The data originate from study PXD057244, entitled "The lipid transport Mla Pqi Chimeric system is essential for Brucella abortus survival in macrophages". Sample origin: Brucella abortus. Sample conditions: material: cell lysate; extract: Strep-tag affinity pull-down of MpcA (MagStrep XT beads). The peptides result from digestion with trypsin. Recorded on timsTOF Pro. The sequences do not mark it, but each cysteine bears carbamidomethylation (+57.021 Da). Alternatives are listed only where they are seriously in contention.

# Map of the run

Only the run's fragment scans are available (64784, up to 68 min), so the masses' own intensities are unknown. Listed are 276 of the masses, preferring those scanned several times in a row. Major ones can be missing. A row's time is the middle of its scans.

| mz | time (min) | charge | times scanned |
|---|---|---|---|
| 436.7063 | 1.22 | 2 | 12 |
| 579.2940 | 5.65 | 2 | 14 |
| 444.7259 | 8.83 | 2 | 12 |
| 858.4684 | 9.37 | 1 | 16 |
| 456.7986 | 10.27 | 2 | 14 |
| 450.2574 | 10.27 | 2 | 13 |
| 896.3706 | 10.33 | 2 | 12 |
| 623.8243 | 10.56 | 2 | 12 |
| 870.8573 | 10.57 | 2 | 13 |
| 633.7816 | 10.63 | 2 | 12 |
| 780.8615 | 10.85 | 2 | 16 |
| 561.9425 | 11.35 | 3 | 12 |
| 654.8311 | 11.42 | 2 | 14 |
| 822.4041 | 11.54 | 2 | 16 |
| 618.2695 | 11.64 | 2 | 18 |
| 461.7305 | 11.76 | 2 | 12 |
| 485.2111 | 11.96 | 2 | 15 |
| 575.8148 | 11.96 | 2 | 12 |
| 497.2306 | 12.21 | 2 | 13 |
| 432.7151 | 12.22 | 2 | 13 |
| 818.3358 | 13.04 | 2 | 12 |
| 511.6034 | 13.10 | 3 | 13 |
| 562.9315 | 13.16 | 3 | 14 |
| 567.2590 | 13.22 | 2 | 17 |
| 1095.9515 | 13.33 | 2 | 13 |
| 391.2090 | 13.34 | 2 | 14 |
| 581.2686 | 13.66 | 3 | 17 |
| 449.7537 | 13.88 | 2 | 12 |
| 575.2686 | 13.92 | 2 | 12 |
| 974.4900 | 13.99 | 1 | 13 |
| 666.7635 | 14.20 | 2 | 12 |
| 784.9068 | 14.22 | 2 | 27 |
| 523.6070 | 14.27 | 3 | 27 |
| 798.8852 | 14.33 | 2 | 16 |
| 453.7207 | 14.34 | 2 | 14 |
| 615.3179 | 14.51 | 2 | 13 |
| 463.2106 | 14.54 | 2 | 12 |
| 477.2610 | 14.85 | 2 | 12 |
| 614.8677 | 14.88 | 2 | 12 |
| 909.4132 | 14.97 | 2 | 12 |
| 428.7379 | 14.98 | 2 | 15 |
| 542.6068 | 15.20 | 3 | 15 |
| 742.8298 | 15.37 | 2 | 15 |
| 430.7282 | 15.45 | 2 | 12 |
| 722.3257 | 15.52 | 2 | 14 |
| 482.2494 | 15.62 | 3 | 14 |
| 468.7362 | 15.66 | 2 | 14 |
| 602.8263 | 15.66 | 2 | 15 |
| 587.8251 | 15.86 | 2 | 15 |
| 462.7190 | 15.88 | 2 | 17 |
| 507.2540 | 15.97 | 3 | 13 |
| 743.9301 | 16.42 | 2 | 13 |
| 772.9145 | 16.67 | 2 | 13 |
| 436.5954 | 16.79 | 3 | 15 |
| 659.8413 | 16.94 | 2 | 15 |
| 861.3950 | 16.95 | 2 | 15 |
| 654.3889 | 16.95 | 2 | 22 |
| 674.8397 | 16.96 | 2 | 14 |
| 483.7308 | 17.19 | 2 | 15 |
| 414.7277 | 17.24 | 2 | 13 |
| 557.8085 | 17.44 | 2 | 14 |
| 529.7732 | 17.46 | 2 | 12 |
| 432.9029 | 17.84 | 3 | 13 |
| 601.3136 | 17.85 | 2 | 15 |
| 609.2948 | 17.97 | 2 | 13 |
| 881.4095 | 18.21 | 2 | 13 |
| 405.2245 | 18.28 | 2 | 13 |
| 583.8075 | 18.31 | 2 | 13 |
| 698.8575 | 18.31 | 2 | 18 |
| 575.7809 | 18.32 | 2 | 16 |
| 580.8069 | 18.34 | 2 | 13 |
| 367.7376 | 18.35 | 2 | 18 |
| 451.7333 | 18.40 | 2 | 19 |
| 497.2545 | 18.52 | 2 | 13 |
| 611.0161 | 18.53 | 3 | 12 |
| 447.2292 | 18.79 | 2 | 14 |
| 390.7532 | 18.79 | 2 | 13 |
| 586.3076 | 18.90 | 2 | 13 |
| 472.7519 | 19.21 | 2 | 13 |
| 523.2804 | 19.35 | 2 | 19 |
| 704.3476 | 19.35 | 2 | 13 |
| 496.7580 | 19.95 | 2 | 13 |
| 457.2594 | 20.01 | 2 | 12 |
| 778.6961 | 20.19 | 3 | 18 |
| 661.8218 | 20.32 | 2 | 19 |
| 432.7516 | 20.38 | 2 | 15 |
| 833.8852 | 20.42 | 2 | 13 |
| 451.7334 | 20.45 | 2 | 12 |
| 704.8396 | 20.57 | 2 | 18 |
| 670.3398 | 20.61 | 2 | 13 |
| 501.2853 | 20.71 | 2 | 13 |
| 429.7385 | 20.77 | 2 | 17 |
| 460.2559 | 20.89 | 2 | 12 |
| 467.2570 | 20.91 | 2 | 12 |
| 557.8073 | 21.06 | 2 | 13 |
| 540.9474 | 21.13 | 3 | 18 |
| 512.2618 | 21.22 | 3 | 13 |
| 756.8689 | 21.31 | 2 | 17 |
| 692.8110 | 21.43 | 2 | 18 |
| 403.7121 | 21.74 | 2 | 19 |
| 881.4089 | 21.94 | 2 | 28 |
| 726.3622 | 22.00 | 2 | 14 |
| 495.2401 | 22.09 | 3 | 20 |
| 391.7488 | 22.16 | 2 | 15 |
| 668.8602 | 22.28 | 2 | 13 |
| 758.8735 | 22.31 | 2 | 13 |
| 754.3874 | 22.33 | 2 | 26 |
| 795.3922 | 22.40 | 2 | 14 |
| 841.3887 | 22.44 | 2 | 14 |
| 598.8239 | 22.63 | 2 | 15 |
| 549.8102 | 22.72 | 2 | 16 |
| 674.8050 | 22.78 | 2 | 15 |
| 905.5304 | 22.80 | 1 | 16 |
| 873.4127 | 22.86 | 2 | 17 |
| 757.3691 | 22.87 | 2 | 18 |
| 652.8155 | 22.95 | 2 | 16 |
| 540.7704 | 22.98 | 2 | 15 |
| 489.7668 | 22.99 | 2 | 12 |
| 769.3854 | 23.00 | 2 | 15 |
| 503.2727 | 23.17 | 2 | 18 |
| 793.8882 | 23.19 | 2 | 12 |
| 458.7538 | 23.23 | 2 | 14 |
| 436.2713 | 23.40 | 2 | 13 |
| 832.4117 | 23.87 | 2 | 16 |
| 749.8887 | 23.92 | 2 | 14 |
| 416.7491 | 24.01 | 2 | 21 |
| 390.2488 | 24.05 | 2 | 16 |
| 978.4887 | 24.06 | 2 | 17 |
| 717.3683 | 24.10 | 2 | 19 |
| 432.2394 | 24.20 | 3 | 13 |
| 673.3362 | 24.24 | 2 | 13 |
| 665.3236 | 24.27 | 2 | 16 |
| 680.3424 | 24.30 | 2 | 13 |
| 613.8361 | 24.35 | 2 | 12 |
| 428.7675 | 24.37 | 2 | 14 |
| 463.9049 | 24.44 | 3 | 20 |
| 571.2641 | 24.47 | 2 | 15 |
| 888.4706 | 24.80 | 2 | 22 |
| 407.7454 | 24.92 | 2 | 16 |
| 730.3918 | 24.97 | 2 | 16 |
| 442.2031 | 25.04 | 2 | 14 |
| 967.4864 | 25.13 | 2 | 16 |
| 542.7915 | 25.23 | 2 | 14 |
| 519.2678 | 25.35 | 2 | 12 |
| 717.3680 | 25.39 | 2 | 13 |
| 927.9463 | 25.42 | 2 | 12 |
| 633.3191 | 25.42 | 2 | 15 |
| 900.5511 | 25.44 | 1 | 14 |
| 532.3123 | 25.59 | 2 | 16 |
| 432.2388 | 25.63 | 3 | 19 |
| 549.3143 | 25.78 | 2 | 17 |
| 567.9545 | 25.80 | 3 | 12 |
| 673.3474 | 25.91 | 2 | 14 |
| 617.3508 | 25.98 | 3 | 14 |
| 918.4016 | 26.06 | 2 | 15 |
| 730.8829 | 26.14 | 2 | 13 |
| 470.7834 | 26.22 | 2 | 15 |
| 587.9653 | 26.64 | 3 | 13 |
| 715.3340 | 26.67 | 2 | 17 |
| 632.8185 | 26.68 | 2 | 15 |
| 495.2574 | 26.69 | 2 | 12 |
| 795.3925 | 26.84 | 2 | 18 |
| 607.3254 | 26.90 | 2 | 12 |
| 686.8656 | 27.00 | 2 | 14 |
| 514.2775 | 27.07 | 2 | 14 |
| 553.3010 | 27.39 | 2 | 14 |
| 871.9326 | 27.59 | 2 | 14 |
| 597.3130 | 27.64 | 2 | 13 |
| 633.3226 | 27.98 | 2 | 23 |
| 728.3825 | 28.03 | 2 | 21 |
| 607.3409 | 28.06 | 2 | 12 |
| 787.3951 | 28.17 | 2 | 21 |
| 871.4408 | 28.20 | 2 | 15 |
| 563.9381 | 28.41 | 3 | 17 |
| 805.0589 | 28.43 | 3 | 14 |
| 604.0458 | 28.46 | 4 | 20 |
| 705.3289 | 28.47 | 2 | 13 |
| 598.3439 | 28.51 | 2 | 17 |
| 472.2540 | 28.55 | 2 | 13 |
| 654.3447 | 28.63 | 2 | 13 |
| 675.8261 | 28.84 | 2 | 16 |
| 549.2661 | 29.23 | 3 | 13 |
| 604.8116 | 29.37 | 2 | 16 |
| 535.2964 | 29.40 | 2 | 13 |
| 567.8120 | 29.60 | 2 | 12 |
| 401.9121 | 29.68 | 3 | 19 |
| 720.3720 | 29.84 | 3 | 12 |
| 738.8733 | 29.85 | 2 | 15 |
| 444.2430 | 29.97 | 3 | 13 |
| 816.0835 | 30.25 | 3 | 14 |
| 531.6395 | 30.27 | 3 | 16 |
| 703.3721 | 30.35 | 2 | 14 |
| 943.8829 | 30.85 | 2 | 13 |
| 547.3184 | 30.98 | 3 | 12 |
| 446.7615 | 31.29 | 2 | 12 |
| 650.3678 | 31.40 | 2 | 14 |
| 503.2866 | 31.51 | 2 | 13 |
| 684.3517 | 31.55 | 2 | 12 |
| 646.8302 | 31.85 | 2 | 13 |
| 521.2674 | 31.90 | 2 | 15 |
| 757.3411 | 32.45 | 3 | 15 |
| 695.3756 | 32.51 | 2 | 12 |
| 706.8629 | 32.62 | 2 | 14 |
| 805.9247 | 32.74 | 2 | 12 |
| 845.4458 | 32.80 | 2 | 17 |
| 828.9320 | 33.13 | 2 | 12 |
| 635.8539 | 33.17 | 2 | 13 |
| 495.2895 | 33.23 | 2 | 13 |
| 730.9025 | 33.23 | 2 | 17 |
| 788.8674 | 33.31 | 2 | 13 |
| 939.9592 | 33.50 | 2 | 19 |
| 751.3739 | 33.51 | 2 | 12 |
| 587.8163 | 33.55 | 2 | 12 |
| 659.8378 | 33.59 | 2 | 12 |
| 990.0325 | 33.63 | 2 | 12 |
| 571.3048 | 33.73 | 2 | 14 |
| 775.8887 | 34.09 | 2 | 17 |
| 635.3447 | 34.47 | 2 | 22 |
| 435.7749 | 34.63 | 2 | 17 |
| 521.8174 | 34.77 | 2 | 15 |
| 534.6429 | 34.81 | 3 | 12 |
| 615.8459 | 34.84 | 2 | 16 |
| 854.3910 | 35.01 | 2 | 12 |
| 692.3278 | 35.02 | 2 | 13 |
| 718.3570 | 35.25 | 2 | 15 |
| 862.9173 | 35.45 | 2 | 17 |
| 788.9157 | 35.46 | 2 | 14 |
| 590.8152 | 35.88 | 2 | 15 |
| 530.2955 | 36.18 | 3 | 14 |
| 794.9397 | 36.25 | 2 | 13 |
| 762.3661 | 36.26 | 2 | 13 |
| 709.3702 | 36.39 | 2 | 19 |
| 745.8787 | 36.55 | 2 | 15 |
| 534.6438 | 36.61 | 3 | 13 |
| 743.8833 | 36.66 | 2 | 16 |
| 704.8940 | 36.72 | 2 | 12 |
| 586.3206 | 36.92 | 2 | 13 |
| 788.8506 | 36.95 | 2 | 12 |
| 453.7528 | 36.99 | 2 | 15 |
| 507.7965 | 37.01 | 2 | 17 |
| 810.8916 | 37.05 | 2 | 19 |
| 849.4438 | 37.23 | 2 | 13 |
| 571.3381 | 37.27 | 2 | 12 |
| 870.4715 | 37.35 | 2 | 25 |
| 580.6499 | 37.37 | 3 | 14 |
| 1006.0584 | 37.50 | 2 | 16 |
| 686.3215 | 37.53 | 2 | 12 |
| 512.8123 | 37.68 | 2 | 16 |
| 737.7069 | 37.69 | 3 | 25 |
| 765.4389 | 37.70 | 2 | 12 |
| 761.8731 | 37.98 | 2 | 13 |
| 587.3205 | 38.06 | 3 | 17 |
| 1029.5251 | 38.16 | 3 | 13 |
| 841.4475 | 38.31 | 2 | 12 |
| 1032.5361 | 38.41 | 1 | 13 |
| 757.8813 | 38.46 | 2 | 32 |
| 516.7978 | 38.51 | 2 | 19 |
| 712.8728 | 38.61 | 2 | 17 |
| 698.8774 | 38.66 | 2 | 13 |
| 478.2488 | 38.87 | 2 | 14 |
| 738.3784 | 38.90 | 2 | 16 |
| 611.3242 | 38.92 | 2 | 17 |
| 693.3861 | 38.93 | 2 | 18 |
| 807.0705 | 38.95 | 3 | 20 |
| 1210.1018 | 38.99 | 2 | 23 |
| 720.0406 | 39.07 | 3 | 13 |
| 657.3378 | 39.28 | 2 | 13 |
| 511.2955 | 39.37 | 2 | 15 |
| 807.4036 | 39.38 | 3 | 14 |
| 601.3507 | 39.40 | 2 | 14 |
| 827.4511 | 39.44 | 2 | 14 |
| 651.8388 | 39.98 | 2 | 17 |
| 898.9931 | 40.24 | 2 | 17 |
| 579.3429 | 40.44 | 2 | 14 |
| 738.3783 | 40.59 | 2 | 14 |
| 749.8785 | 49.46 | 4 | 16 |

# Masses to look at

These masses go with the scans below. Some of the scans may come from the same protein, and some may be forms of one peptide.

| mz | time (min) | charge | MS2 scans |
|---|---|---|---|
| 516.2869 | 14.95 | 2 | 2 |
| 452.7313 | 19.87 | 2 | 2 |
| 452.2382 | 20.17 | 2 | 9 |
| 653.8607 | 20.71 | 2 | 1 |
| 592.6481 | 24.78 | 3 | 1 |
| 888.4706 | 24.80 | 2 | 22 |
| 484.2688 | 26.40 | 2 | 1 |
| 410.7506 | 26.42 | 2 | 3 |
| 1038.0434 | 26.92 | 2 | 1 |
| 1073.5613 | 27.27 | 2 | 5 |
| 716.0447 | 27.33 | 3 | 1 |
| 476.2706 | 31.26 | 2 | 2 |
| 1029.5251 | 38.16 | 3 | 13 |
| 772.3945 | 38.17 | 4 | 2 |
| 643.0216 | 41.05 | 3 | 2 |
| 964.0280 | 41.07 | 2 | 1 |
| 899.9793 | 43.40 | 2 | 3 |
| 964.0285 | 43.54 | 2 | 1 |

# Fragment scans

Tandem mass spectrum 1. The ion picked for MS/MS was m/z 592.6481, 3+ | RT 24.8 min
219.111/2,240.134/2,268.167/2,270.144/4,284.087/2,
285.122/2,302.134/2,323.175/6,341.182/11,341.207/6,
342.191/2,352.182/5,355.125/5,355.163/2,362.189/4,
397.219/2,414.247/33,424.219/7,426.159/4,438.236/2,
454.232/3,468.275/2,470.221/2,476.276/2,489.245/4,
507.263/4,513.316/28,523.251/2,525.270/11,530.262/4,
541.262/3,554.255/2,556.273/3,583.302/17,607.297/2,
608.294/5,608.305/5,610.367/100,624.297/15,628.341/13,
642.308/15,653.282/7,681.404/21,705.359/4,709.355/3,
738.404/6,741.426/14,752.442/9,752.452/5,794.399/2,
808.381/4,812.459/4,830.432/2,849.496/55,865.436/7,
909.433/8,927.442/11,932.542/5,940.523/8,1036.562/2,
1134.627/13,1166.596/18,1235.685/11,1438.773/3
Candidate: AETPAATPSTPAAPVPAAR
Confidence in the match: almost certain
Source protein: DUF3597 domain-containing protein (BruAb2_0856, Q577D7)
Labelled peaks: 610.37 [y6]; 849.50 [y9]; 414.25 [y4]; 513.32 [y5]; 681.40 [y7]; 624.30 [b7-18]; 642.31 [b7]; 1134.63 [y12]; 341.18 [int. TPAA]; 927.44 [b10]; 525.27 [int. PAATPS]; 1235.69 [y13]; 752.44 [y8]; 909.43 [b10-18]; 341.21 [y7^2]; 270.14 [int. TPA]; 808.38 [b9-18]; 454.23 [int. PSTPA]; 541.26 [b6]; 523.25 [b6-18]; 240.13 [int. PAA]; 438.24 [int. PAATP]; 470.22 [b5]; 397.22 [y4-17]; 302.13 [b3]; 268.17 [int. APV]

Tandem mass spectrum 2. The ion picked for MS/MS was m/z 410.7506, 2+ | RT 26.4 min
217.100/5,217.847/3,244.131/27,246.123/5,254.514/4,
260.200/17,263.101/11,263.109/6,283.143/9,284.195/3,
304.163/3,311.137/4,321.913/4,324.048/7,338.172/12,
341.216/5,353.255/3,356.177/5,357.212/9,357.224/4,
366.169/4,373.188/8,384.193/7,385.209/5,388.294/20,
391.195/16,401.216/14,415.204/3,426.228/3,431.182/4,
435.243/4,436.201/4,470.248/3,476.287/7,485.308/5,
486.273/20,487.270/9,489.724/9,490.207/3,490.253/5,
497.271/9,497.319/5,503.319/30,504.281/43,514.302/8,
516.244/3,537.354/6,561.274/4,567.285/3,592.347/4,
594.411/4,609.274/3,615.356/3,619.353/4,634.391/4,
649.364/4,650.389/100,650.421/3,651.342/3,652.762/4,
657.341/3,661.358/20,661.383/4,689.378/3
Candidate: GIFDKIK
Confidence in the match: highly likely
Source protein: DUF3597 domain-containing protein (BruAb2_0856, Q577D7)
Labelled peaks: 650.39 [y5]; 504.28 [int. IFDK]; 503.32 [y4]; 388.29 [y3]; 260.20 [y2]; 391.20 [int. FDK]; 357.21 [int. DKI]; 485.31 [y4-18]; 415.20 [b4-18]

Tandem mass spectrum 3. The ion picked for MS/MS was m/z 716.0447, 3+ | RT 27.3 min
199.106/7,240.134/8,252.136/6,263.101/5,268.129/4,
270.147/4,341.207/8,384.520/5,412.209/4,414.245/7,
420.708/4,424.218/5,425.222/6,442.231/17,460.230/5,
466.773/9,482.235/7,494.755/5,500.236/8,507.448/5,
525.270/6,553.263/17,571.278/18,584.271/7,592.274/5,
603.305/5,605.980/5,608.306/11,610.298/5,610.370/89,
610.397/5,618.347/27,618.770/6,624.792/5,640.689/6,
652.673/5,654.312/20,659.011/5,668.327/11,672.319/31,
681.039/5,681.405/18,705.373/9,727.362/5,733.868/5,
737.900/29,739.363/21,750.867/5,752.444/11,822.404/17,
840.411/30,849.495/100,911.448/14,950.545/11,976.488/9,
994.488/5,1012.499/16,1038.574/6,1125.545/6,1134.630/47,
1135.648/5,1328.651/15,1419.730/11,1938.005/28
Compared with scan 1, the neutral mass is about 370.19 Da heavier. The peaks in common include scan 1's y4, y6, y7, y7^2, y8, y9 and y12. Shifted by that mass: that scan's b3 to 672.32 (b7 here), b5 to 840.41 (b9 here), b6 to 911.45 (b10 here), b7 to 1012.50 (b11 here).
Candidate: ATPTAETPAATPSTPAAPVPAAR
Confidence in the match: almost certain
Source protein: DUF3597 domain-containing protein (BruAb2_0856, Q577D7)
Labelled peaks: 849.50 [y9]; 610.37 [y6]; 1134.63 [y12]; 672.32 [b7]; 840.41 [b9]; 737.90 [y16^2]; 618.35 [y13^2]; 654.31 [b7-18]; 571.28 [b6]; 681.41 [y7]; 822.40 [b9-18]; 442.23 [b5]; 553.26 [b6-18]; 1012.50 [b11]; 911.45 [b10]; 752.44 [y8]; 950.55 [y10]; 466.77 [y10-18^2]; 500.24 [int. PTAET]; 240.13 [int. PAA]; 341.21 [y7^2]; 414.25 [y4]; 252.14 [b3-18]; 525.27 [int. PAATPS]; 994.49 [b11-18]; 424.22 [b5-18]; 270.15 [b3]

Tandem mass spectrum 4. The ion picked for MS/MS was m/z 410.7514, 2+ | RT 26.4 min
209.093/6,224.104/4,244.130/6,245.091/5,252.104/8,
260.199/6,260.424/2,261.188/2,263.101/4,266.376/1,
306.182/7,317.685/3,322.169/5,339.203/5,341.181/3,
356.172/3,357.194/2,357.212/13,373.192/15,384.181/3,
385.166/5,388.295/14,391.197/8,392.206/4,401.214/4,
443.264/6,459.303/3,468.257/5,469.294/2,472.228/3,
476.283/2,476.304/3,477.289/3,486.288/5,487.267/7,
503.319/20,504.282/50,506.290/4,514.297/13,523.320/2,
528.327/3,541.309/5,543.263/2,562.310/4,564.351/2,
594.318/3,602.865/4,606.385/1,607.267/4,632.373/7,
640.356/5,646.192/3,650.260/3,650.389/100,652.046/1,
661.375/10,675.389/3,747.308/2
The same precursor as scan 2 and at about the same time. Recurring here: scan 2's y2, y3, y4 and y5.
Candidate: GIFDKIK
Confidence in the match: highly likely
Source protein: DUF3597 domain-containing protein (BruAb2_0856, Q577D7)
Labelled peaks: 650.39 [y5]; 504.28 [int. IFDK]; 503.32 [y4]; 388.30 [y3]; 357.21 [int. DKI]; 391.20 [int. FDK]; 632.37 [y5-18]; 260.20 [y2]; 486.29 [y4-17]

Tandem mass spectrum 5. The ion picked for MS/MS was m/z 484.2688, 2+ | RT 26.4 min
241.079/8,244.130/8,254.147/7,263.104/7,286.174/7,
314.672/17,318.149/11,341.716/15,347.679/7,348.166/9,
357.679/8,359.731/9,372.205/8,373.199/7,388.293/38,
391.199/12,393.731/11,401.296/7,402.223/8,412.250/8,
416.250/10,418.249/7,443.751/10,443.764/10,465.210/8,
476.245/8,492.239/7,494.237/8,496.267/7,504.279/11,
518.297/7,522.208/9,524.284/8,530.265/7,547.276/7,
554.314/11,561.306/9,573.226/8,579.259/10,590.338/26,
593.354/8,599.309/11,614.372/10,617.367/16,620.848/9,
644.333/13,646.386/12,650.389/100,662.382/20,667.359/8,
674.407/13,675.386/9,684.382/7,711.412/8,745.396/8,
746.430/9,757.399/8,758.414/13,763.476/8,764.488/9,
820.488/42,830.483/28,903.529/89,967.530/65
Candidate: M(ox)GIFDKIK
Confidence in the match: almost certain
Source protein: DUF3597 domain-containing protein (BruAb2_0856, Q577D7)
Labelled peaks: 650.39 [y5]; 967.53 [precursor]; 820.49 [y7]; 388.29 [y3]; 391.20 [int. FDK]; 318.15 [b3]; 465.21 [b4]; 763.48 [y6]

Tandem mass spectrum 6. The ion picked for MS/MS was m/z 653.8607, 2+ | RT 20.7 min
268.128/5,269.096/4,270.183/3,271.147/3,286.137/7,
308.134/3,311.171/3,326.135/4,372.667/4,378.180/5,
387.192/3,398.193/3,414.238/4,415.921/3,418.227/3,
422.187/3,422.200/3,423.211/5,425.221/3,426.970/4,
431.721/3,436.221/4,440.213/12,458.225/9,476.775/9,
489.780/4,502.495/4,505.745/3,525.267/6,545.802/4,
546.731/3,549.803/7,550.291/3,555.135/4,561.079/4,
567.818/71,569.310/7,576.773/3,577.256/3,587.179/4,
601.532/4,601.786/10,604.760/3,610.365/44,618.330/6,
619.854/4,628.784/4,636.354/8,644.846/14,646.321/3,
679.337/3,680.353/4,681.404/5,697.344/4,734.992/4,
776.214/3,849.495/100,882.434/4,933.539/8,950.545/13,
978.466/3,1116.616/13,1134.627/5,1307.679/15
Compared with scan 1, this peptide measures about 469.22 Da lighter. The peaks in common include scan 1's y6, y7, y9 and y12. Moved by the same mass: scan 1's b10 to 458.23 (b5 here).
Candidate: ATPSTPAAPVPAAR
Confidence in the match: almost certain
Source protein: DUF3597 domain-containing protein (BruAb2_0856, Q577D7)
Labelled peaks: 849.50 [y9]; 567.82 [y12^2]; 610.37 [y6]; 644.85 [precursor-18^2]; 1116.62 [y12-18]; 950.55 [y10]; 440.21 [b5-18]; 458.23 [b5]; 525.27 [int. PSTPAA]; 681.40 [y7]; 1134.63 [y12]; 697.34 [b8]; 679.34 [b8-18]

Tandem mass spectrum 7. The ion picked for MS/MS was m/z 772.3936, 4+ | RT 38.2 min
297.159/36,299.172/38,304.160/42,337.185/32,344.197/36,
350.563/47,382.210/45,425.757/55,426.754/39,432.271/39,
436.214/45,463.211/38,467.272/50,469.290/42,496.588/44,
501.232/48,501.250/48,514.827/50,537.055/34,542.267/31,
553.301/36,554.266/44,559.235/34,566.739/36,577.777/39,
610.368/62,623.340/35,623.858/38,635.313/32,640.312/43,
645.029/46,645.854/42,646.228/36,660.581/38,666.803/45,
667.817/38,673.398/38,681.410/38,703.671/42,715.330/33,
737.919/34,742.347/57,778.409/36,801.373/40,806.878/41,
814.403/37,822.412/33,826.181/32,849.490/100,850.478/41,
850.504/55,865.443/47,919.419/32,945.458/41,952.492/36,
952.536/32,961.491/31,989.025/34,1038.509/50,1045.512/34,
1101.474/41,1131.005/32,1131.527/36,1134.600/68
Relative to scan 3, the neutral mass is about 940.43 Da heavier. Recurring here: scan 3's y6, y7 and y9.
Candidate: NAIWGEAQAATPTAETPAATPSTPAAPVPAAR
Confidence in the match: about even
Source protein: DUF3597 domain-containing protein (BruAb2_0856, Q577D7), if the peptide is right
Labelled peaks: 849.49 [y9]; 610.37 [y6]; 742.35 [b7]; 681.41 [y7]; 299.17 [b3]; 737.92 [y16^2]; 542.27 [b5]

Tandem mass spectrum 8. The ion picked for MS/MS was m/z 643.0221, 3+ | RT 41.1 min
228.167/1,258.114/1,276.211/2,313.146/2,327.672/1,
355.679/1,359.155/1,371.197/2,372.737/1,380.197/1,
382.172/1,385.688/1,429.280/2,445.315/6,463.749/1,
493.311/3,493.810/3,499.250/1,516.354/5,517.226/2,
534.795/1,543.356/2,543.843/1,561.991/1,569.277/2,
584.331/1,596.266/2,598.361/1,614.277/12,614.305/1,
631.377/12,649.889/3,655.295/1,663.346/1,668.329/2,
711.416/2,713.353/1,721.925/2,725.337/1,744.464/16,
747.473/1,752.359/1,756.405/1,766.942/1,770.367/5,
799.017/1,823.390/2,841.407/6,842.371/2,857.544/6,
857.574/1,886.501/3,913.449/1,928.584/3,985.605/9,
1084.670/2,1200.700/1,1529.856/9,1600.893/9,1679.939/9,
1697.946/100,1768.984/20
Candidate: SAAPASGSVDVGAILDAAVKK
Confidence in the match: almost certain
Source protein: DUF3597 domain-containing protein (BruAb2_0856, Q577D7)
Labelled peaks: 1697.95 [y18]; 1768.98 [y19]; 744.46 [y7]; 631.38 [y6]; 1529.86 [y16]; 1679.94 [y18-18]; 1600.89 [y17]; 985.61 [y10]; 445.32 [y4]; 857.54 [y8]; 516.35 [y5]; 928.58 [y9]; 649.89 [y13^2]; 493.31 [y10^2]; 1084.67 [y11]; 429.28 [y8^2]; 359.16 [int. GSVD]; 499.25 [int. PASGSV]; 372.74 [y7^2]; 380.20 [b5-18]

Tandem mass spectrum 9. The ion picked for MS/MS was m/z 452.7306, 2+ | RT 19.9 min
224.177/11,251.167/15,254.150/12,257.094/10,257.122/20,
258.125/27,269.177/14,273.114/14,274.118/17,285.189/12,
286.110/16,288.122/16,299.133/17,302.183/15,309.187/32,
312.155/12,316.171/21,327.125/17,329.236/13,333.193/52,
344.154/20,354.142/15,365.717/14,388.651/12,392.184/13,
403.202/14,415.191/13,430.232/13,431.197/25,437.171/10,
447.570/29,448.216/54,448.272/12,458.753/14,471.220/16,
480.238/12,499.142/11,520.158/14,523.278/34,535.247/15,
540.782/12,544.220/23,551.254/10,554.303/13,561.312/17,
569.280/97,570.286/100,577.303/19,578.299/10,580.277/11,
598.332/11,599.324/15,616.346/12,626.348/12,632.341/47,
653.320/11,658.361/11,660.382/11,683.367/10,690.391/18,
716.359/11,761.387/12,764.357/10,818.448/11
Candidate: SGQALN(deam)WK
Confidence in the match: highly likely
Source protein: DUF3597 domain-containing protein (BruAb2_0856, Q577D7)
Labelled peaks: 448.22 [y3]; 333.19 [y2]; 632.34 [y5]; 431.20 [y3-17]; 316.17 [y2-17]; 257.12 [int. GQA]; 344.15 [b4]; 327.13 [b4-17]; 561.31 [y4]; 273.11 [b3]

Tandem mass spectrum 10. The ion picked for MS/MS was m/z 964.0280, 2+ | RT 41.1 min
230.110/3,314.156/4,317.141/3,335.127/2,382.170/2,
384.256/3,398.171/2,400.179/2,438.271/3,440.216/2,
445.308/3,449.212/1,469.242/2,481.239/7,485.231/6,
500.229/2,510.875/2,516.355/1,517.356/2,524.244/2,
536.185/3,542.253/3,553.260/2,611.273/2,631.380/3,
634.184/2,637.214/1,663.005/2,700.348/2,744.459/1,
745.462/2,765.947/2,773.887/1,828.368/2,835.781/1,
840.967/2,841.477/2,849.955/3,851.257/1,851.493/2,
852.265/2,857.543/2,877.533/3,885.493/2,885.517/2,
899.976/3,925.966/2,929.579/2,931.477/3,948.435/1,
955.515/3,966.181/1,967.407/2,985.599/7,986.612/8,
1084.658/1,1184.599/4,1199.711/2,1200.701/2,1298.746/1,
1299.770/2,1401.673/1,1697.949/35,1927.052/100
The same neutral mass as scan 8, at another charge and at about the same time. Shared peaks include scan 8's y4, y5, y6, y7, y8, y10, y11 and y18.
Candidate: SAAPASGSVDVGAILDAAVKK
Confidence in the match: almost certain
Source protein: DUF3597 domain-containing protein (BruAb2_0856, Q577D7)
Labelled peaks: 1927.05 [precursor]; 1697.95 [y18]; 985.60 [y10]; 485.23 [b6]; 631.38 [y6]; 542.25 [b7]; 445.31 [y4]; 955.52 [precursor-17^2]; 230.11 [b3]; 611.27 [b8-18]; 840.97 [y18-17^2]; 857.54 [y8]; 1199.71 [y12]; 400.18 [int. PASGS]; 524.24 [b7-18]; 744.46 [y7]; 1084.66 [y11]; 516.36 [y5]; 1298.75 [y13]

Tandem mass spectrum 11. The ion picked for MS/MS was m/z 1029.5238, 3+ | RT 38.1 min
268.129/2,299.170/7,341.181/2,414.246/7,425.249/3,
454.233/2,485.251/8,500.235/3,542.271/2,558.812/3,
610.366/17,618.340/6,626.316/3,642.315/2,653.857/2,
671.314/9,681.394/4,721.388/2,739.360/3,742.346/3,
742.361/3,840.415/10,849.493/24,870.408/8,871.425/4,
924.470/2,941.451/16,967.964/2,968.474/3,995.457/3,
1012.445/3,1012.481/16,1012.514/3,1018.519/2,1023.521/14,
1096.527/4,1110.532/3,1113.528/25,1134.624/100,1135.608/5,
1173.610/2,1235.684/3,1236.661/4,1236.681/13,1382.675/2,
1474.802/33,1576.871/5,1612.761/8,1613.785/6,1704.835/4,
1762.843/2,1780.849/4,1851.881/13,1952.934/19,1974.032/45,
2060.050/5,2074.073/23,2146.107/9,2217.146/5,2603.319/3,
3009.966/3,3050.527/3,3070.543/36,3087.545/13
Against scan 3, this peptide measures about 940.44 Da heavier. Recurring here: scan 3's y4, y6, y9, y12 and y13^2. Shifted by that mass: that scan's b5 to 1382.68 (b14 here), b7 to 1612.76 (b16 here), b9 to 1780.85 (b18 here), b10 to 1851.88 (b19 here), b11 to 1952.93 (b20 here).
Candidate: NAIWGEAQAATPTAETPAATPSTPAAPVPAAR
Confidence in the match: almost certain
Source protein: DUF3597 domain-containing protein (BruAb2_0856, Q577D7)
Labelled peaks: 1134.62 [y12]; 1974.03 [y21]; 1474.80 [y16]; 1113.53 [b11]; 849.49 [y9]; 1952.93 [b20]; 610.37 [y6]; 1012.48 [b10]; 941.45 [b9]; 1023.52 [precursor-18^3]; 1851.88 [b19]; 671.31 [b6]; 2146.11 [y23]; 870.41 [b8]; 1612.76 [b16]; 485.25 [b4]; 299.17 [b3]; 414.25 [y4]; 618.34 [y13^2]; 2217.15 [y24]; 1780.85 [b18]; 425.25 [y9^2]; 742.35 [b7]; 558.81 [y12-18^2]; 1235.68 [y13]; 500.24 [int. PTAET]; 995.46 [b10-17]; 341.18 [int. AATP]; 653.86 [y14^2]; 1762.84 [b18-18]; 542.27 [b5]; 1382.68 [b14]

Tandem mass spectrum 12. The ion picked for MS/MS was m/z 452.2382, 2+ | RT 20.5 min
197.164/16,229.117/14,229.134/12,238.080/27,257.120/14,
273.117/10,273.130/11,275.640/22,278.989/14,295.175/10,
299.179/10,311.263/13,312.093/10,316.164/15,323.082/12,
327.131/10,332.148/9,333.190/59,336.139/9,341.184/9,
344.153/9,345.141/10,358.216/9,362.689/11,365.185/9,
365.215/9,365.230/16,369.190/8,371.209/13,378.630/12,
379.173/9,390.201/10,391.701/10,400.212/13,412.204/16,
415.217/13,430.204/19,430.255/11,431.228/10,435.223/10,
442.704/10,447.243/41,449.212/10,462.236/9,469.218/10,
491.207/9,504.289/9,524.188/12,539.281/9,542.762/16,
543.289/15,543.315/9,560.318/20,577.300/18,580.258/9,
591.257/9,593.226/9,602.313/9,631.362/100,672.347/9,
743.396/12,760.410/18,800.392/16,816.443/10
Relative to scan 9, the neutral mass is about 0.98 Da lighter. Shared peaks include scan 9's b3, b4 and y2. Shifted by that mass: scan 9's y4 to 560.32, y5 to 631.36.
Candidate: SGQALNWK
Confidence in the match: almost certain
Source protein: DUF3597 domain-containing protein (BruAb2_0856, Q577D7)
Labelled peaks: 631.36 [y5]; 333.19 [y2]; 447.24 [y3]; 560.32 [y4]; 430.20 [y3-17]; 316.16 [y2-17]; 543.29 [y4-17]; 400.21 [y7-17^2]; 273.12 [b3]; 816.44 [y7]; 327.13 [b4-17]; 344.15 [b4]

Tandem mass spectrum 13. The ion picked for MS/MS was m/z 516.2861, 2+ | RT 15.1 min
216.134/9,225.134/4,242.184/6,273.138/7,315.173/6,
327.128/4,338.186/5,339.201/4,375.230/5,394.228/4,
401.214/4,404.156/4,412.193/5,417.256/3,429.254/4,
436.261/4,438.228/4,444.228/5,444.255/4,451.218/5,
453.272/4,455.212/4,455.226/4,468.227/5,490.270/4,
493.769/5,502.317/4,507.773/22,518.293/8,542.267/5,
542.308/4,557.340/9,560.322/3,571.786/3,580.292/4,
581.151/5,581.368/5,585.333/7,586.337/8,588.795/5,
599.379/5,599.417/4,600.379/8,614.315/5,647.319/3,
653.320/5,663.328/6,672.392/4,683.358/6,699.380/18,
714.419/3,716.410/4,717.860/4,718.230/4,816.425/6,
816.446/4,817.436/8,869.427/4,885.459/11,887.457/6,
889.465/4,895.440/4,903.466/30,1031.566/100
Relative to scan 12, the neutral mass is about 128.10 Da heavier. Recurring here: scan 12's y4 and y7. Shifted by that mass: scan 12's b3 to 401.21 (b4 here).
Candidate: KSGQALNWK
Confidence in the match: almost certain
Source protein: DUF3597 domain-containing protein (BruAb2_0856, Q577D7)
Labelled peaks: 1031.57 [precursor]; 903.47 [y8]; 507.77 [precursor-17^2]; 699.38 [b7]; 885.46 [b8]; 216.13 [b2]; 557.34 [a6]; 585.33 [b6]; 542.31 [y4-18]; 816.45 [y7]; 401.21 [b4]; 455.23 [b5-17]; 560.32 [y4]

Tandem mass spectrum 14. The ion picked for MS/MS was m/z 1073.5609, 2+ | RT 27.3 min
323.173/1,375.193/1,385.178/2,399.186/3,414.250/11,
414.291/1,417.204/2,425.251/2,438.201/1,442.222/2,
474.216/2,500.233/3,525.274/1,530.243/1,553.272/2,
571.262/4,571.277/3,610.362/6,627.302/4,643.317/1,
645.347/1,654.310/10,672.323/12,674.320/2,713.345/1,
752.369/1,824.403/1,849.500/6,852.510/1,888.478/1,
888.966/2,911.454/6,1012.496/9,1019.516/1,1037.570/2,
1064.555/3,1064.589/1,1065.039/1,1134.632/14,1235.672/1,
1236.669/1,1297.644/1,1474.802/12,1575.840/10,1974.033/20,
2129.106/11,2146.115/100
Same neutral mass as scan 3, at another charge and at about the same time. Shared peaks include that scan's b6, b7, b10, b11, y4, y6, y9 and y12.
Candidate: ATPTAETPAATPSTPAAPVPAAR
Confidence in the match: almost certain
Source protein: DUF3597 domain-containing protein (BruAb2_0856, Q577D7)
Labelled peaks: 2146.12 [precursor]; 1974.03 [y21]; 1134.63 [y12]; 1474.80 [y16]; 672.32 [b7]; 414.25 [y4]; 1575.84 [y17]; 654.31 [b7-18]; 1012.50 [b11]; 610.36 [y6]; 849.50 [y9]; 911.45 [b10]; 1064.56 [precursor-18^2]; 399.19 [int. PTAE]; 571.28 [b6]; 500.23 [int. PTAET]; 553.27 [b6-18]; 442.22 [b5]; 1037.57 [y11]; 645.35 [y14-17^2]; 1236.67 [y13 isotope]; 1235.67 [y13]; 888.48 [y19^2]; 1065.04 [precursor-17^2]; 1297.64 [b14]

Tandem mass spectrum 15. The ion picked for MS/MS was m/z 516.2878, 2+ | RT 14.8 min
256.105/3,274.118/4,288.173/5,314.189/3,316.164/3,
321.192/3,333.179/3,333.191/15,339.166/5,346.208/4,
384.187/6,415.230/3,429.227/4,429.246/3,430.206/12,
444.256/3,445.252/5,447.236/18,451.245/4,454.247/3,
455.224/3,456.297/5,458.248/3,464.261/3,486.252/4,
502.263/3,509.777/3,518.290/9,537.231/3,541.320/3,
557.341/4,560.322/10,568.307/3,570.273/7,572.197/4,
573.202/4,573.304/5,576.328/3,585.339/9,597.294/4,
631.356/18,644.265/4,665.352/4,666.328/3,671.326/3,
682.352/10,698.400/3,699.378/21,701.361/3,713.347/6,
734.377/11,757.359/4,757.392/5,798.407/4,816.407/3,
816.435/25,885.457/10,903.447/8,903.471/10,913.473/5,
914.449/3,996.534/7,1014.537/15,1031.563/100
Same precursor as scan 13 and at about the same time. The peaks in common include scan 13's b6, b7, b8, y4, y7 and y8.
Candidate: KSGQALNWK
Confidence in the match: almost certain
Source protein: DUF3597 domain-containing protein (BruAb2_0856, Q577D7)
Labelled peaks: 1031.56 [precursor]; 816.44 [y7]; 699.38 [b7]; 447.24 [y3]; 631.36 [y5]; 333.19 [y2]; 430.21 [y3-17]; 560.32 [y4]; 903.47 [y8]; 682.35 [b7-17]; 885.46 [b8]; 585.34 [b6]; 384.19 [b4-17]; 429.23 [y3-18]; 557.34 [a6]; 316.16 [y2-17]; 455.22 [b5-17]; 568.31 [b6-17]

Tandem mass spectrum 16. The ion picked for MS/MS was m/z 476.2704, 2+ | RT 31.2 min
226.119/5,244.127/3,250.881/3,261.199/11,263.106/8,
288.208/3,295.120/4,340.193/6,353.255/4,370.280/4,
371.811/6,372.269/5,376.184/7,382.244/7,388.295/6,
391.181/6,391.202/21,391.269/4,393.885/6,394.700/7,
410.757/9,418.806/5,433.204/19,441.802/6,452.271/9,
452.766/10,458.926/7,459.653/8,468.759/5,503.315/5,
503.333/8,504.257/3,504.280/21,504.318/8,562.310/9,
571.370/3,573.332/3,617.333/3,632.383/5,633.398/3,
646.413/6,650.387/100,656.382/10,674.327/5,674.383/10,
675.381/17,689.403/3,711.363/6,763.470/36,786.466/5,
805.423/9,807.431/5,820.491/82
Compared with scan 5, this peptide measures about 16.00 Da lighter. Recurring here: that scan's y3, y5, y6 and y7.
Candidate: MGIFDKIK
Confidence in the match: almost certain
Source protein: DUF3597 domain-containing protein (BruAb2_0856, Q577D7)
Labelled peaks: 650.39 [y5]; 820.49 [y7]; 763.47 [y6]; 504.28 [int. IFDK]; 433.20 [int. GIFD]; 805.42 [b7]; 410.76 [y7^2]; 394.70 [b7-17^2]; 382.24 [y6^2]; 376.18 [int. IFD]; 388.30 [y3]; 632.38 [y5-18]; 674.33 [b6-18]; 503.32 [y4]; 370.28 [y3-18]; 244.13 [int. DK]

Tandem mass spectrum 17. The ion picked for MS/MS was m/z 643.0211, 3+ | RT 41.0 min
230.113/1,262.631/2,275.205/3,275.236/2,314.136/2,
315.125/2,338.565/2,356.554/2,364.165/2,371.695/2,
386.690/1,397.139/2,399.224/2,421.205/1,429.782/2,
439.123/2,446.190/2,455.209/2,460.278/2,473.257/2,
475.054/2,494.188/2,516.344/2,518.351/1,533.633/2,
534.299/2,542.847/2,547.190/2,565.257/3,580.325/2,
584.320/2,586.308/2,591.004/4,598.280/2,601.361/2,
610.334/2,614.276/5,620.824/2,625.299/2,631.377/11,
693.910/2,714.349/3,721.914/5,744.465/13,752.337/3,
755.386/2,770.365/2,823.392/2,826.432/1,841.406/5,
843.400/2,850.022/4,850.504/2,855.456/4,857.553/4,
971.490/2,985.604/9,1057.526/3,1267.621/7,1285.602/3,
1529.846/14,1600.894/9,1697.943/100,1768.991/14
Same neutral mass as scan 10, in a different charge state and at about the same time. Shared peaks include that scan's b3, y5, y6, y7, y8, y10 and y18.
Candidate: SAAPASGSVDVGAILDAAVKK
Confidence in the match: almost certain
Source protein: DUF3597 domain-containing protein (BruAb2_0856, Q577D7)
Labelled peaks: 1697.94 [y18]; 1768.99 [y19]; 1529.85 [y16]; 744.47 [y7]; 631.38 [y6]; 985.60 [y10]; 1600.89 [y17]; 721.91 [y15^2]; 857.55 [y8]; 275.21 [y2]; 516.34 [y5]; 843.40 [b10]; 542.85 [y11^2]; 230.11 [b3]

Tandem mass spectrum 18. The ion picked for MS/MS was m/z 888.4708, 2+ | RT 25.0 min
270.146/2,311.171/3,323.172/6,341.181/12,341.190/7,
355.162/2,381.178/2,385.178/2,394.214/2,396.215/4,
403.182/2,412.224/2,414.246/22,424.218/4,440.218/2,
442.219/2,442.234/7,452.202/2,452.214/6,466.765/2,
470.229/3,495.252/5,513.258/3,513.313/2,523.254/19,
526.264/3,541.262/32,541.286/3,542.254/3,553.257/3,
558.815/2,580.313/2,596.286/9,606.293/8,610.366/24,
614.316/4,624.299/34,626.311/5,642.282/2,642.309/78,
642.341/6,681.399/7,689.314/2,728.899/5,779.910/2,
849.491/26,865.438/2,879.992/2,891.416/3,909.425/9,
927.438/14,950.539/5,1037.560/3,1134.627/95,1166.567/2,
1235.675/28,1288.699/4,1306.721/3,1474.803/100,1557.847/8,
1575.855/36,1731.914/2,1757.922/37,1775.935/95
The same neutral mass as scan 1, at another charge and at about the same time. Shared peaks include scan 1's b10, y4, y5, y6, y7, y9, y12 and y13.
Candidate: AETPAATPSTPAAPVPAAR
Confidence in the match: almost certain
Source protein: DUF3597 domain-containing protein (BruAb2_0856, Q577D7)
Labelled peaks: 1474.80 [y16]; 1775.94 [precursor]; 1134.63 [y12]; 642.31 [b7]; 1575.86 [y17]; 624.30 [b7-18]; 541.26 [b6]; 1235.68 [y13]; 849.49 [y9]; 610.37 [y6]; 414.25 [y4]; 523.25 [b6-18]; 927.44 [b10]; 341.18 [int. TPAA]; 909.43 [b10-18]; 1557.85 [y17-18]; 681.40 [y7]; 452.21 [b5-18]; 728.90 [y16-18^2]; 950.54 [y10]; 1288.70 [y14-18]; 614.32 [a7]; 1037.56 [y11]; 1306.72 [y14]; 470.23 [b5]; 270.15 [int. TPA]; 558.82 [y12-18^2]; 513.31 [y5]; 779.91 [y17-17^2]; 381.18 [b4-18]; 1166.57 [b13]; 466.77 [y10-18^2]

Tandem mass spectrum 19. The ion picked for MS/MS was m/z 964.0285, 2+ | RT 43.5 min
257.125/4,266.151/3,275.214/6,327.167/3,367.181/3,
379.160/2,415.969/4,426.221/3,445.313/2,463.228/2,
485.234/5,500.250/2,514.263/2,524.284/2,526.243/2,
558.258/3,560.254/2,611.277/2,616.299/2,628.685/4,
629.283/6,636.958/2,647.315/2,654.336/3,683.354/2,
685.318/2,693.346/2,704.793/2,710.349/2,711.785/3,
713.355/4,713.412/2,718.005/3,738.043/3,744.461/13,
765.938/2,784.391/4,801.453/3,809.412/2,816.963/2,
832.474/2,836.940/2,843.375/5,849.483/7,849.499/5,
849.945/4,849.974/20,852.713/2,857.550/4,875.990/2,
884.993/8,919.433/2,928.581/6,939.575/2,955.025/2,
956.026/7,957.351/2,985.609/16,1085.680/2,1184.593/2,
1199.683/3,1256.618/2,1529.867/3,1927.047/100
The same neutral mass as scan 17, in a different charge state, but 3 min later. Shared peaks include scan 17's y7, y8, y10 and y16.
Candidate: SAAPASGSVDVGAILDAAVKK
Confidence in the match: almost certain
Source protein: DUF3597 domain-containing protein (BruAb2_0856, Q577D7)
Labelled peaks: 1927.05 [precursor]; 985.61 [y10]; 744.46 [y7]; 884.99 [y19^2]; 849.48 [y18^2]; 928.58 [y9]; 629.28 [b8]; 485.23 [b6]; 843.38 [b10]; 857.55 [y8]; 327.17 [b4]; 1199.68 [y12]; 1529.87 [y16]; 955.03 [precursor-18^2]; 445.31 [y4]; 875.99 [y19-18^2]; 710.35 [b9-18]; 713.41 [y15-17^2]; 611.28 [b8-18]

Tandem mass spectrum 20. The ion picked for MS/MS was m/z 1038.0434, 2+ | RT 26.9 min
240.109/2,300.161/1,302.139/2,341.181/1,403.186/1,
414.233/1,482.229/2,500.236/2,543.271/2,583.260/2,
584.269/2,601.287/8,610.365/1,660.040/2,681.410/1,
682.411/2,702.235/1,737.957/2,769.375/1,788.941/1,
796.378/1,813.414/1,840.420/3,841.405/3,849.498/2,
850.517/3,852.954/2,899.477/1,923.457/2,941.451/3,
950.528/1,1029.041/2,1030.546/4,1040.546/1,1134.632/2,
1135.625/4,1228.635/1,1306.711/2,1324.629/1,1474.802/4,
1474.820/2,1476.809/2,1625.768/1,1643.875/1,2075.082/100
Compared with scan 14, this peptide measures about 71.03 Da lighter. Shared peaks include that scan's y6, y9, y12 and y16. Shifted by that mass, divided by the ion's charge: scan 14's b6 to 500.24 (b5 here), b7 to 601.29 (b6 here), b10 to 840.42 (b9 here), b11 to 941.45 (b10 here), y19^2 to 852.95 (y18^2 here).
Candidate: TPTAETPAATPSTPAAPVPAAR
Confidence in the match: almost certain
Source protein: DUF3597 domain-containing protein (BruAb2_0856, Q577D7)
Labelled peaks: 2075.08 [precursor]; 601.29 [b6]; 1474.80 [y16]; 941.45 [b10]; 840.42 [b9]; 849.50 [y9]; 1029.04 [precursor-18^2]; 500.24 [b5]; 1134.63 [y12]; 923.46 [b10-18]; 852.95 [y18^2]; 482.23 [b5-18]; 1306.71 [y14]; 403.19 [int. TAET]; 610.37 [y6]; 950.53 [y10]; 769.38 [b8]; 300.16 [b3]; 341.18 [int. TPAA]; 681.41 [y7]

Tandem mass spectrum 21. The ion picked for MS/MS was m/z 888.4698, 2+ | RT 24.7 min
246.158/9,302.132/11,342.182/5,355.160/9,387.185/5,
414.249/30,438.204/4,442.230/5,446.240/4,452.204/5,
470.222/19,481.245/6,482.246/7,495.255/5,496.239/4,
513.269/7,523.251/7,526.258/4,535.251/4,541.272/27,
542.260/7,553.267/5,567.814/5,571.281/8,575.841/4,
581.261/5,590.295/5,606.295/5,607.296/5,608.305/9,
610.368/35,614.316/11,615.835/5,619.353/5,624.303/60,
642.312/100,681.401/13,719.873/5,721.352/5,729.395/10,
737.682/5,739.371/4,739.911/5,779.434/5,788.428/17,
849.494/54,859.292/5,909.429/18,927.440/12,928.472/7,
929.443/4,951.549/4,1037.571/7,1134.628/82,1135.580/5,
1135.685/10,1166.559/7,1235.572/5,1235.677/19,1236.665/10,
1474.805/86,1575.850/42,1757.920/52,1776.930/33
The same precursor as scan 18 and at about the same time. Shared peaks include scan 18's y6, y7, y9, y11, y12, y13, y16 and y17.
Candidate: AETPAATPSTPAAPVPAAR
Confidence in the match: almost certain
Source protein: DUF3597 domain-containing protein (BruAb2_0856, Q577D7)
Labelled peaks: 642.31 [b7]; 1474.81 [y16]; 1134.63 [y12]; 624.30 [b7-18]; 849.49 [y9]; 1575.85 [y17]; 610.37 [y6]; 414.25 [y4]; 541.27 [b6]; 470.22 [b5]; 1235.68 [y13]; 909.43 [b10-18]; 788.43 [y17^2]; 681.40 [y7]; 927.44 [b10]; 614.32 [a7]; 302.13 [b3]; 729.40 [y16-17^2]; 246.16 [y2]; 523.25 [b6-18]; 1037.57 [y11]; 513.27 [a6]; 1166.56 [b13]; 442.23 [a5]; 387.19 [int. TPST]; 567.81 [y12^2]; 721.35 [b8-18]; 779.43 [y17-18^2]; 739.37 [b8]

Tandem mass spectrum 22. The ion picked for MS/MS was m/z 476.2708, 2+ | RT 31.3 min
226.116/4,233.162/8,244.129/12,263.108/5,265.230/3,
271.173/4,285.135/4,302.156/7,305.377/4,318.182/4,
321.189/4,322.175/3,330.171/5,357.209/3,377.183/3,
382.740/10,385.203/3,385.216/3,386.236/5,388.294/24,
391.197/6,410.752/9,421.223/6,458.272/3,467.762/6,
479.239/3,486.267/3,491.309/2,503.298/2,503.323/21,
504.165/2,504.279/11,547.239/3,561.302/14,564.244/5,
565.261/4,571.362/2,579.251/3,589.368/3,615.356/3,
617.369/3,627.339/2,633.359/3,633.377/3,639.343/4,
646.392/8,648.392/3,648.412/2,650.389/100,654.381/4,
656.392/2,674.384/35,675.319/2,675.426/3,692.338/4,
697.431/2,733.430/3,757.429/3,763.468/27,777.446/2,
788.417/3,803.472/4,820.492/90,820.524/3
The same precursor as scan 16 and at about the same time. The peaks in common include that scan's y3, y4, y5, y6, y7 and y7^2.
Candidate: MGIFDKIK
Confidence in the match: almost certain
Source protein: DUF3597 domain-containing protein (BruAb2_0856, Q577D7)
Labelled peaks: 650.39 [y5]; 820.49 [y7]; 763.47 [y6]; 388.29 [y3]; 503.32 [y4]; 244.13 [int. DK]; 410.75 [y7^2]; 302.16 [b3]; 467.76 [precursor-17^2]; 391.20 [int. FDK]; 564.24 [b5]; 318.18 [int. GIF]; 692.34 [b6]; 803.47 [y7-17]; 633.36 [y5-17]; 788.42 [b7-17]; 675.32 [b6-17]

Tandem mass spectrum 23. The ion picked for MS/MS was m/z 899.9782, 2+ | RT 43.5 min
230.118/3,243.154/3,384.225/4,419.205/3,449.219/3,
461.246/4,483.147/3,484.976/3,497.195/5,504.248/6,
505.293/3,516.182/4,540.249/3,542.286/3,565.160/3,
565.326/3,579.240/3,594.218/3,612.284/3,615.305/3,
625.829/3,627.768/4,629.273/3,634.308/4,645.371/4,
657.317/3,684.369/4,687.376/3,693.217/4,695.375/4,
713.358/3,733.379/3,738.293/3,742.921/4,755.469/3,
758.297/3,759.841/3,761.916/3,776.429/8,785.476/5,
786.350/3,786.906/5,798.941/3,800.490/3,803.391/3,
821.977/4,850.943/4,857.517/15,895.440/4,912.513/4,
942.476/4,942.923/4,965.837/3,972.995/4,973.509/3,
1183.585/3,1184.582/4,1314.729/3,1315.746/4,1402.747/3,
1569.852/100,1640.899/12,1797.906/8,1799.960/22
Compared with scan 10, the neutral mass is about 128.10 Da lighter. Recurring here: scan 10's b3. Moved by the same mass: that scan's y10 to 857.52 (y9 here), y18 to 1569.85 (y17 here).
Candidate: SAAPASGSVDVGAILDAAVK
Confidence in the match: highly likely
Source protein: DUF3597 domain-containing protein (BruAb2_0856, Q577D7)
Labelled peaks: 1569.85 [y17]; 857.52 [y9]; 1640.90 [y18]; 776.43 [y17-18^2]; 1184.58 [b14 isotope]; 800.49 [y8]; 230.12 [b3]; 1314.73 [y14]; 1183.59 [b14]

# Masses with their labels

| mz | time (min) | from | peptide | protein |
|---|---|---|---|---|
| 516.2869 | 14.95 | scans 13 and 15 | KSGQALNWK | DUF3597 domain-containing protein (Q577D7) |
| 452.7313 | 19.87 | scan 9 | SGQALN(deam)WK | DUF3597 domain-containing protein (Q577D7) |
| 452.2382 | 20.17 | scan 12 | SGQALNWK | DUF3597 domain-containing protein (Q577D7) |
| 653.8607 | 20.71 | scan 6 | ATPSTPAAPVPAAR | DUF3597 domain-containing protein (Q577D7) |
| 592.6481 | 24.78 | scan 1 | AETPAATPSTPAAPVPAAR | DUF3597 domain-containing protein (Q577D7) |
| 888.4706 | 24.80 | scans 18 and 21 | AETPAATPSTPAAPVPAAR | DUF3597 domain-containing protein (Q577D7) |
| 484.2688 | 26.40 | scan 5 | M(ox)GIFDKIK | DUF3597 domain-containing protein (Q577D7) |
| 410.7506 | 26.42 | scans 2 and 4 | GIFDKIK | DUF3597 domain-containing protein (Q577D7) |
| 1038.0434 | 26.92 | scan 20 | TPTAETPAATPSTPAAPVPAAR | DUF3597 domain-containing protein (Q577D7) |
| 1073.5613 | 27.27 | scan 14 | ATPTAETPAATPSTPAAPVPAAR | DUF3597 domain-containing protein (Q577D7) |
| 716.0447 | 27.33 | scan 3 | ATPTAETPAATPSTPAAPVPAAR | DUF3597 domain-containing protein (Q577D7) |
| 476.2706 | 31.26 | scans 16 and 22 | MGIFDKIK | DUF3597 domain-containing protein (Q577D7) |
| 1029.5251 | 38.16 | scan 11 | NAIWGEAQAATPTAETPAATPSTPAAPVPAAR | DUF3597 domain-containing protein (Q577D7) |
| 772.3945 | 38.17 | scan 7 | NAIWGEAQAATPTAETPAATPSTPAAPVPAAR (uncertain) | DUF3597 domain-containing protein (Q577D7), if the peptide is right |
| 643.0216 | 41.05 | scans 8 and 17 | SAAPASGSVDVGAILDAAVKK | DUF3597 domain-containing protein (Q577D7) |
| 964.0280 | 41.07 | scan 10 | SAAPASGSVDVGAILDAAVKK | DUF3597 domain-containing protein (Q577D7) |
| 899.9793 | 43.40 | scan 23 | SAAPASGSVDVGAILDAAVK | DUF3597 domain-containing protein (Q577D7) |
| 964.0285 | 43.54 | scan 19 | SAAPASGSVDVGAILDAAVKK | DUF3597 domain-containing protein (Q577D7) |

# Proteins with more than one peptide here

- Scans 1, 2, 3, 4, 5, 6, 8, 9, 10, 11, 12, 13, 14, 15, 16, 17, 18, 19, 20, 21, 22 and 23: 11 peptides of DUF3597 domain-containing protein (BruAb2_0856, Q577D7). These scans cover residues 1-69 of its 130 residues. Scan 7 may belong here too.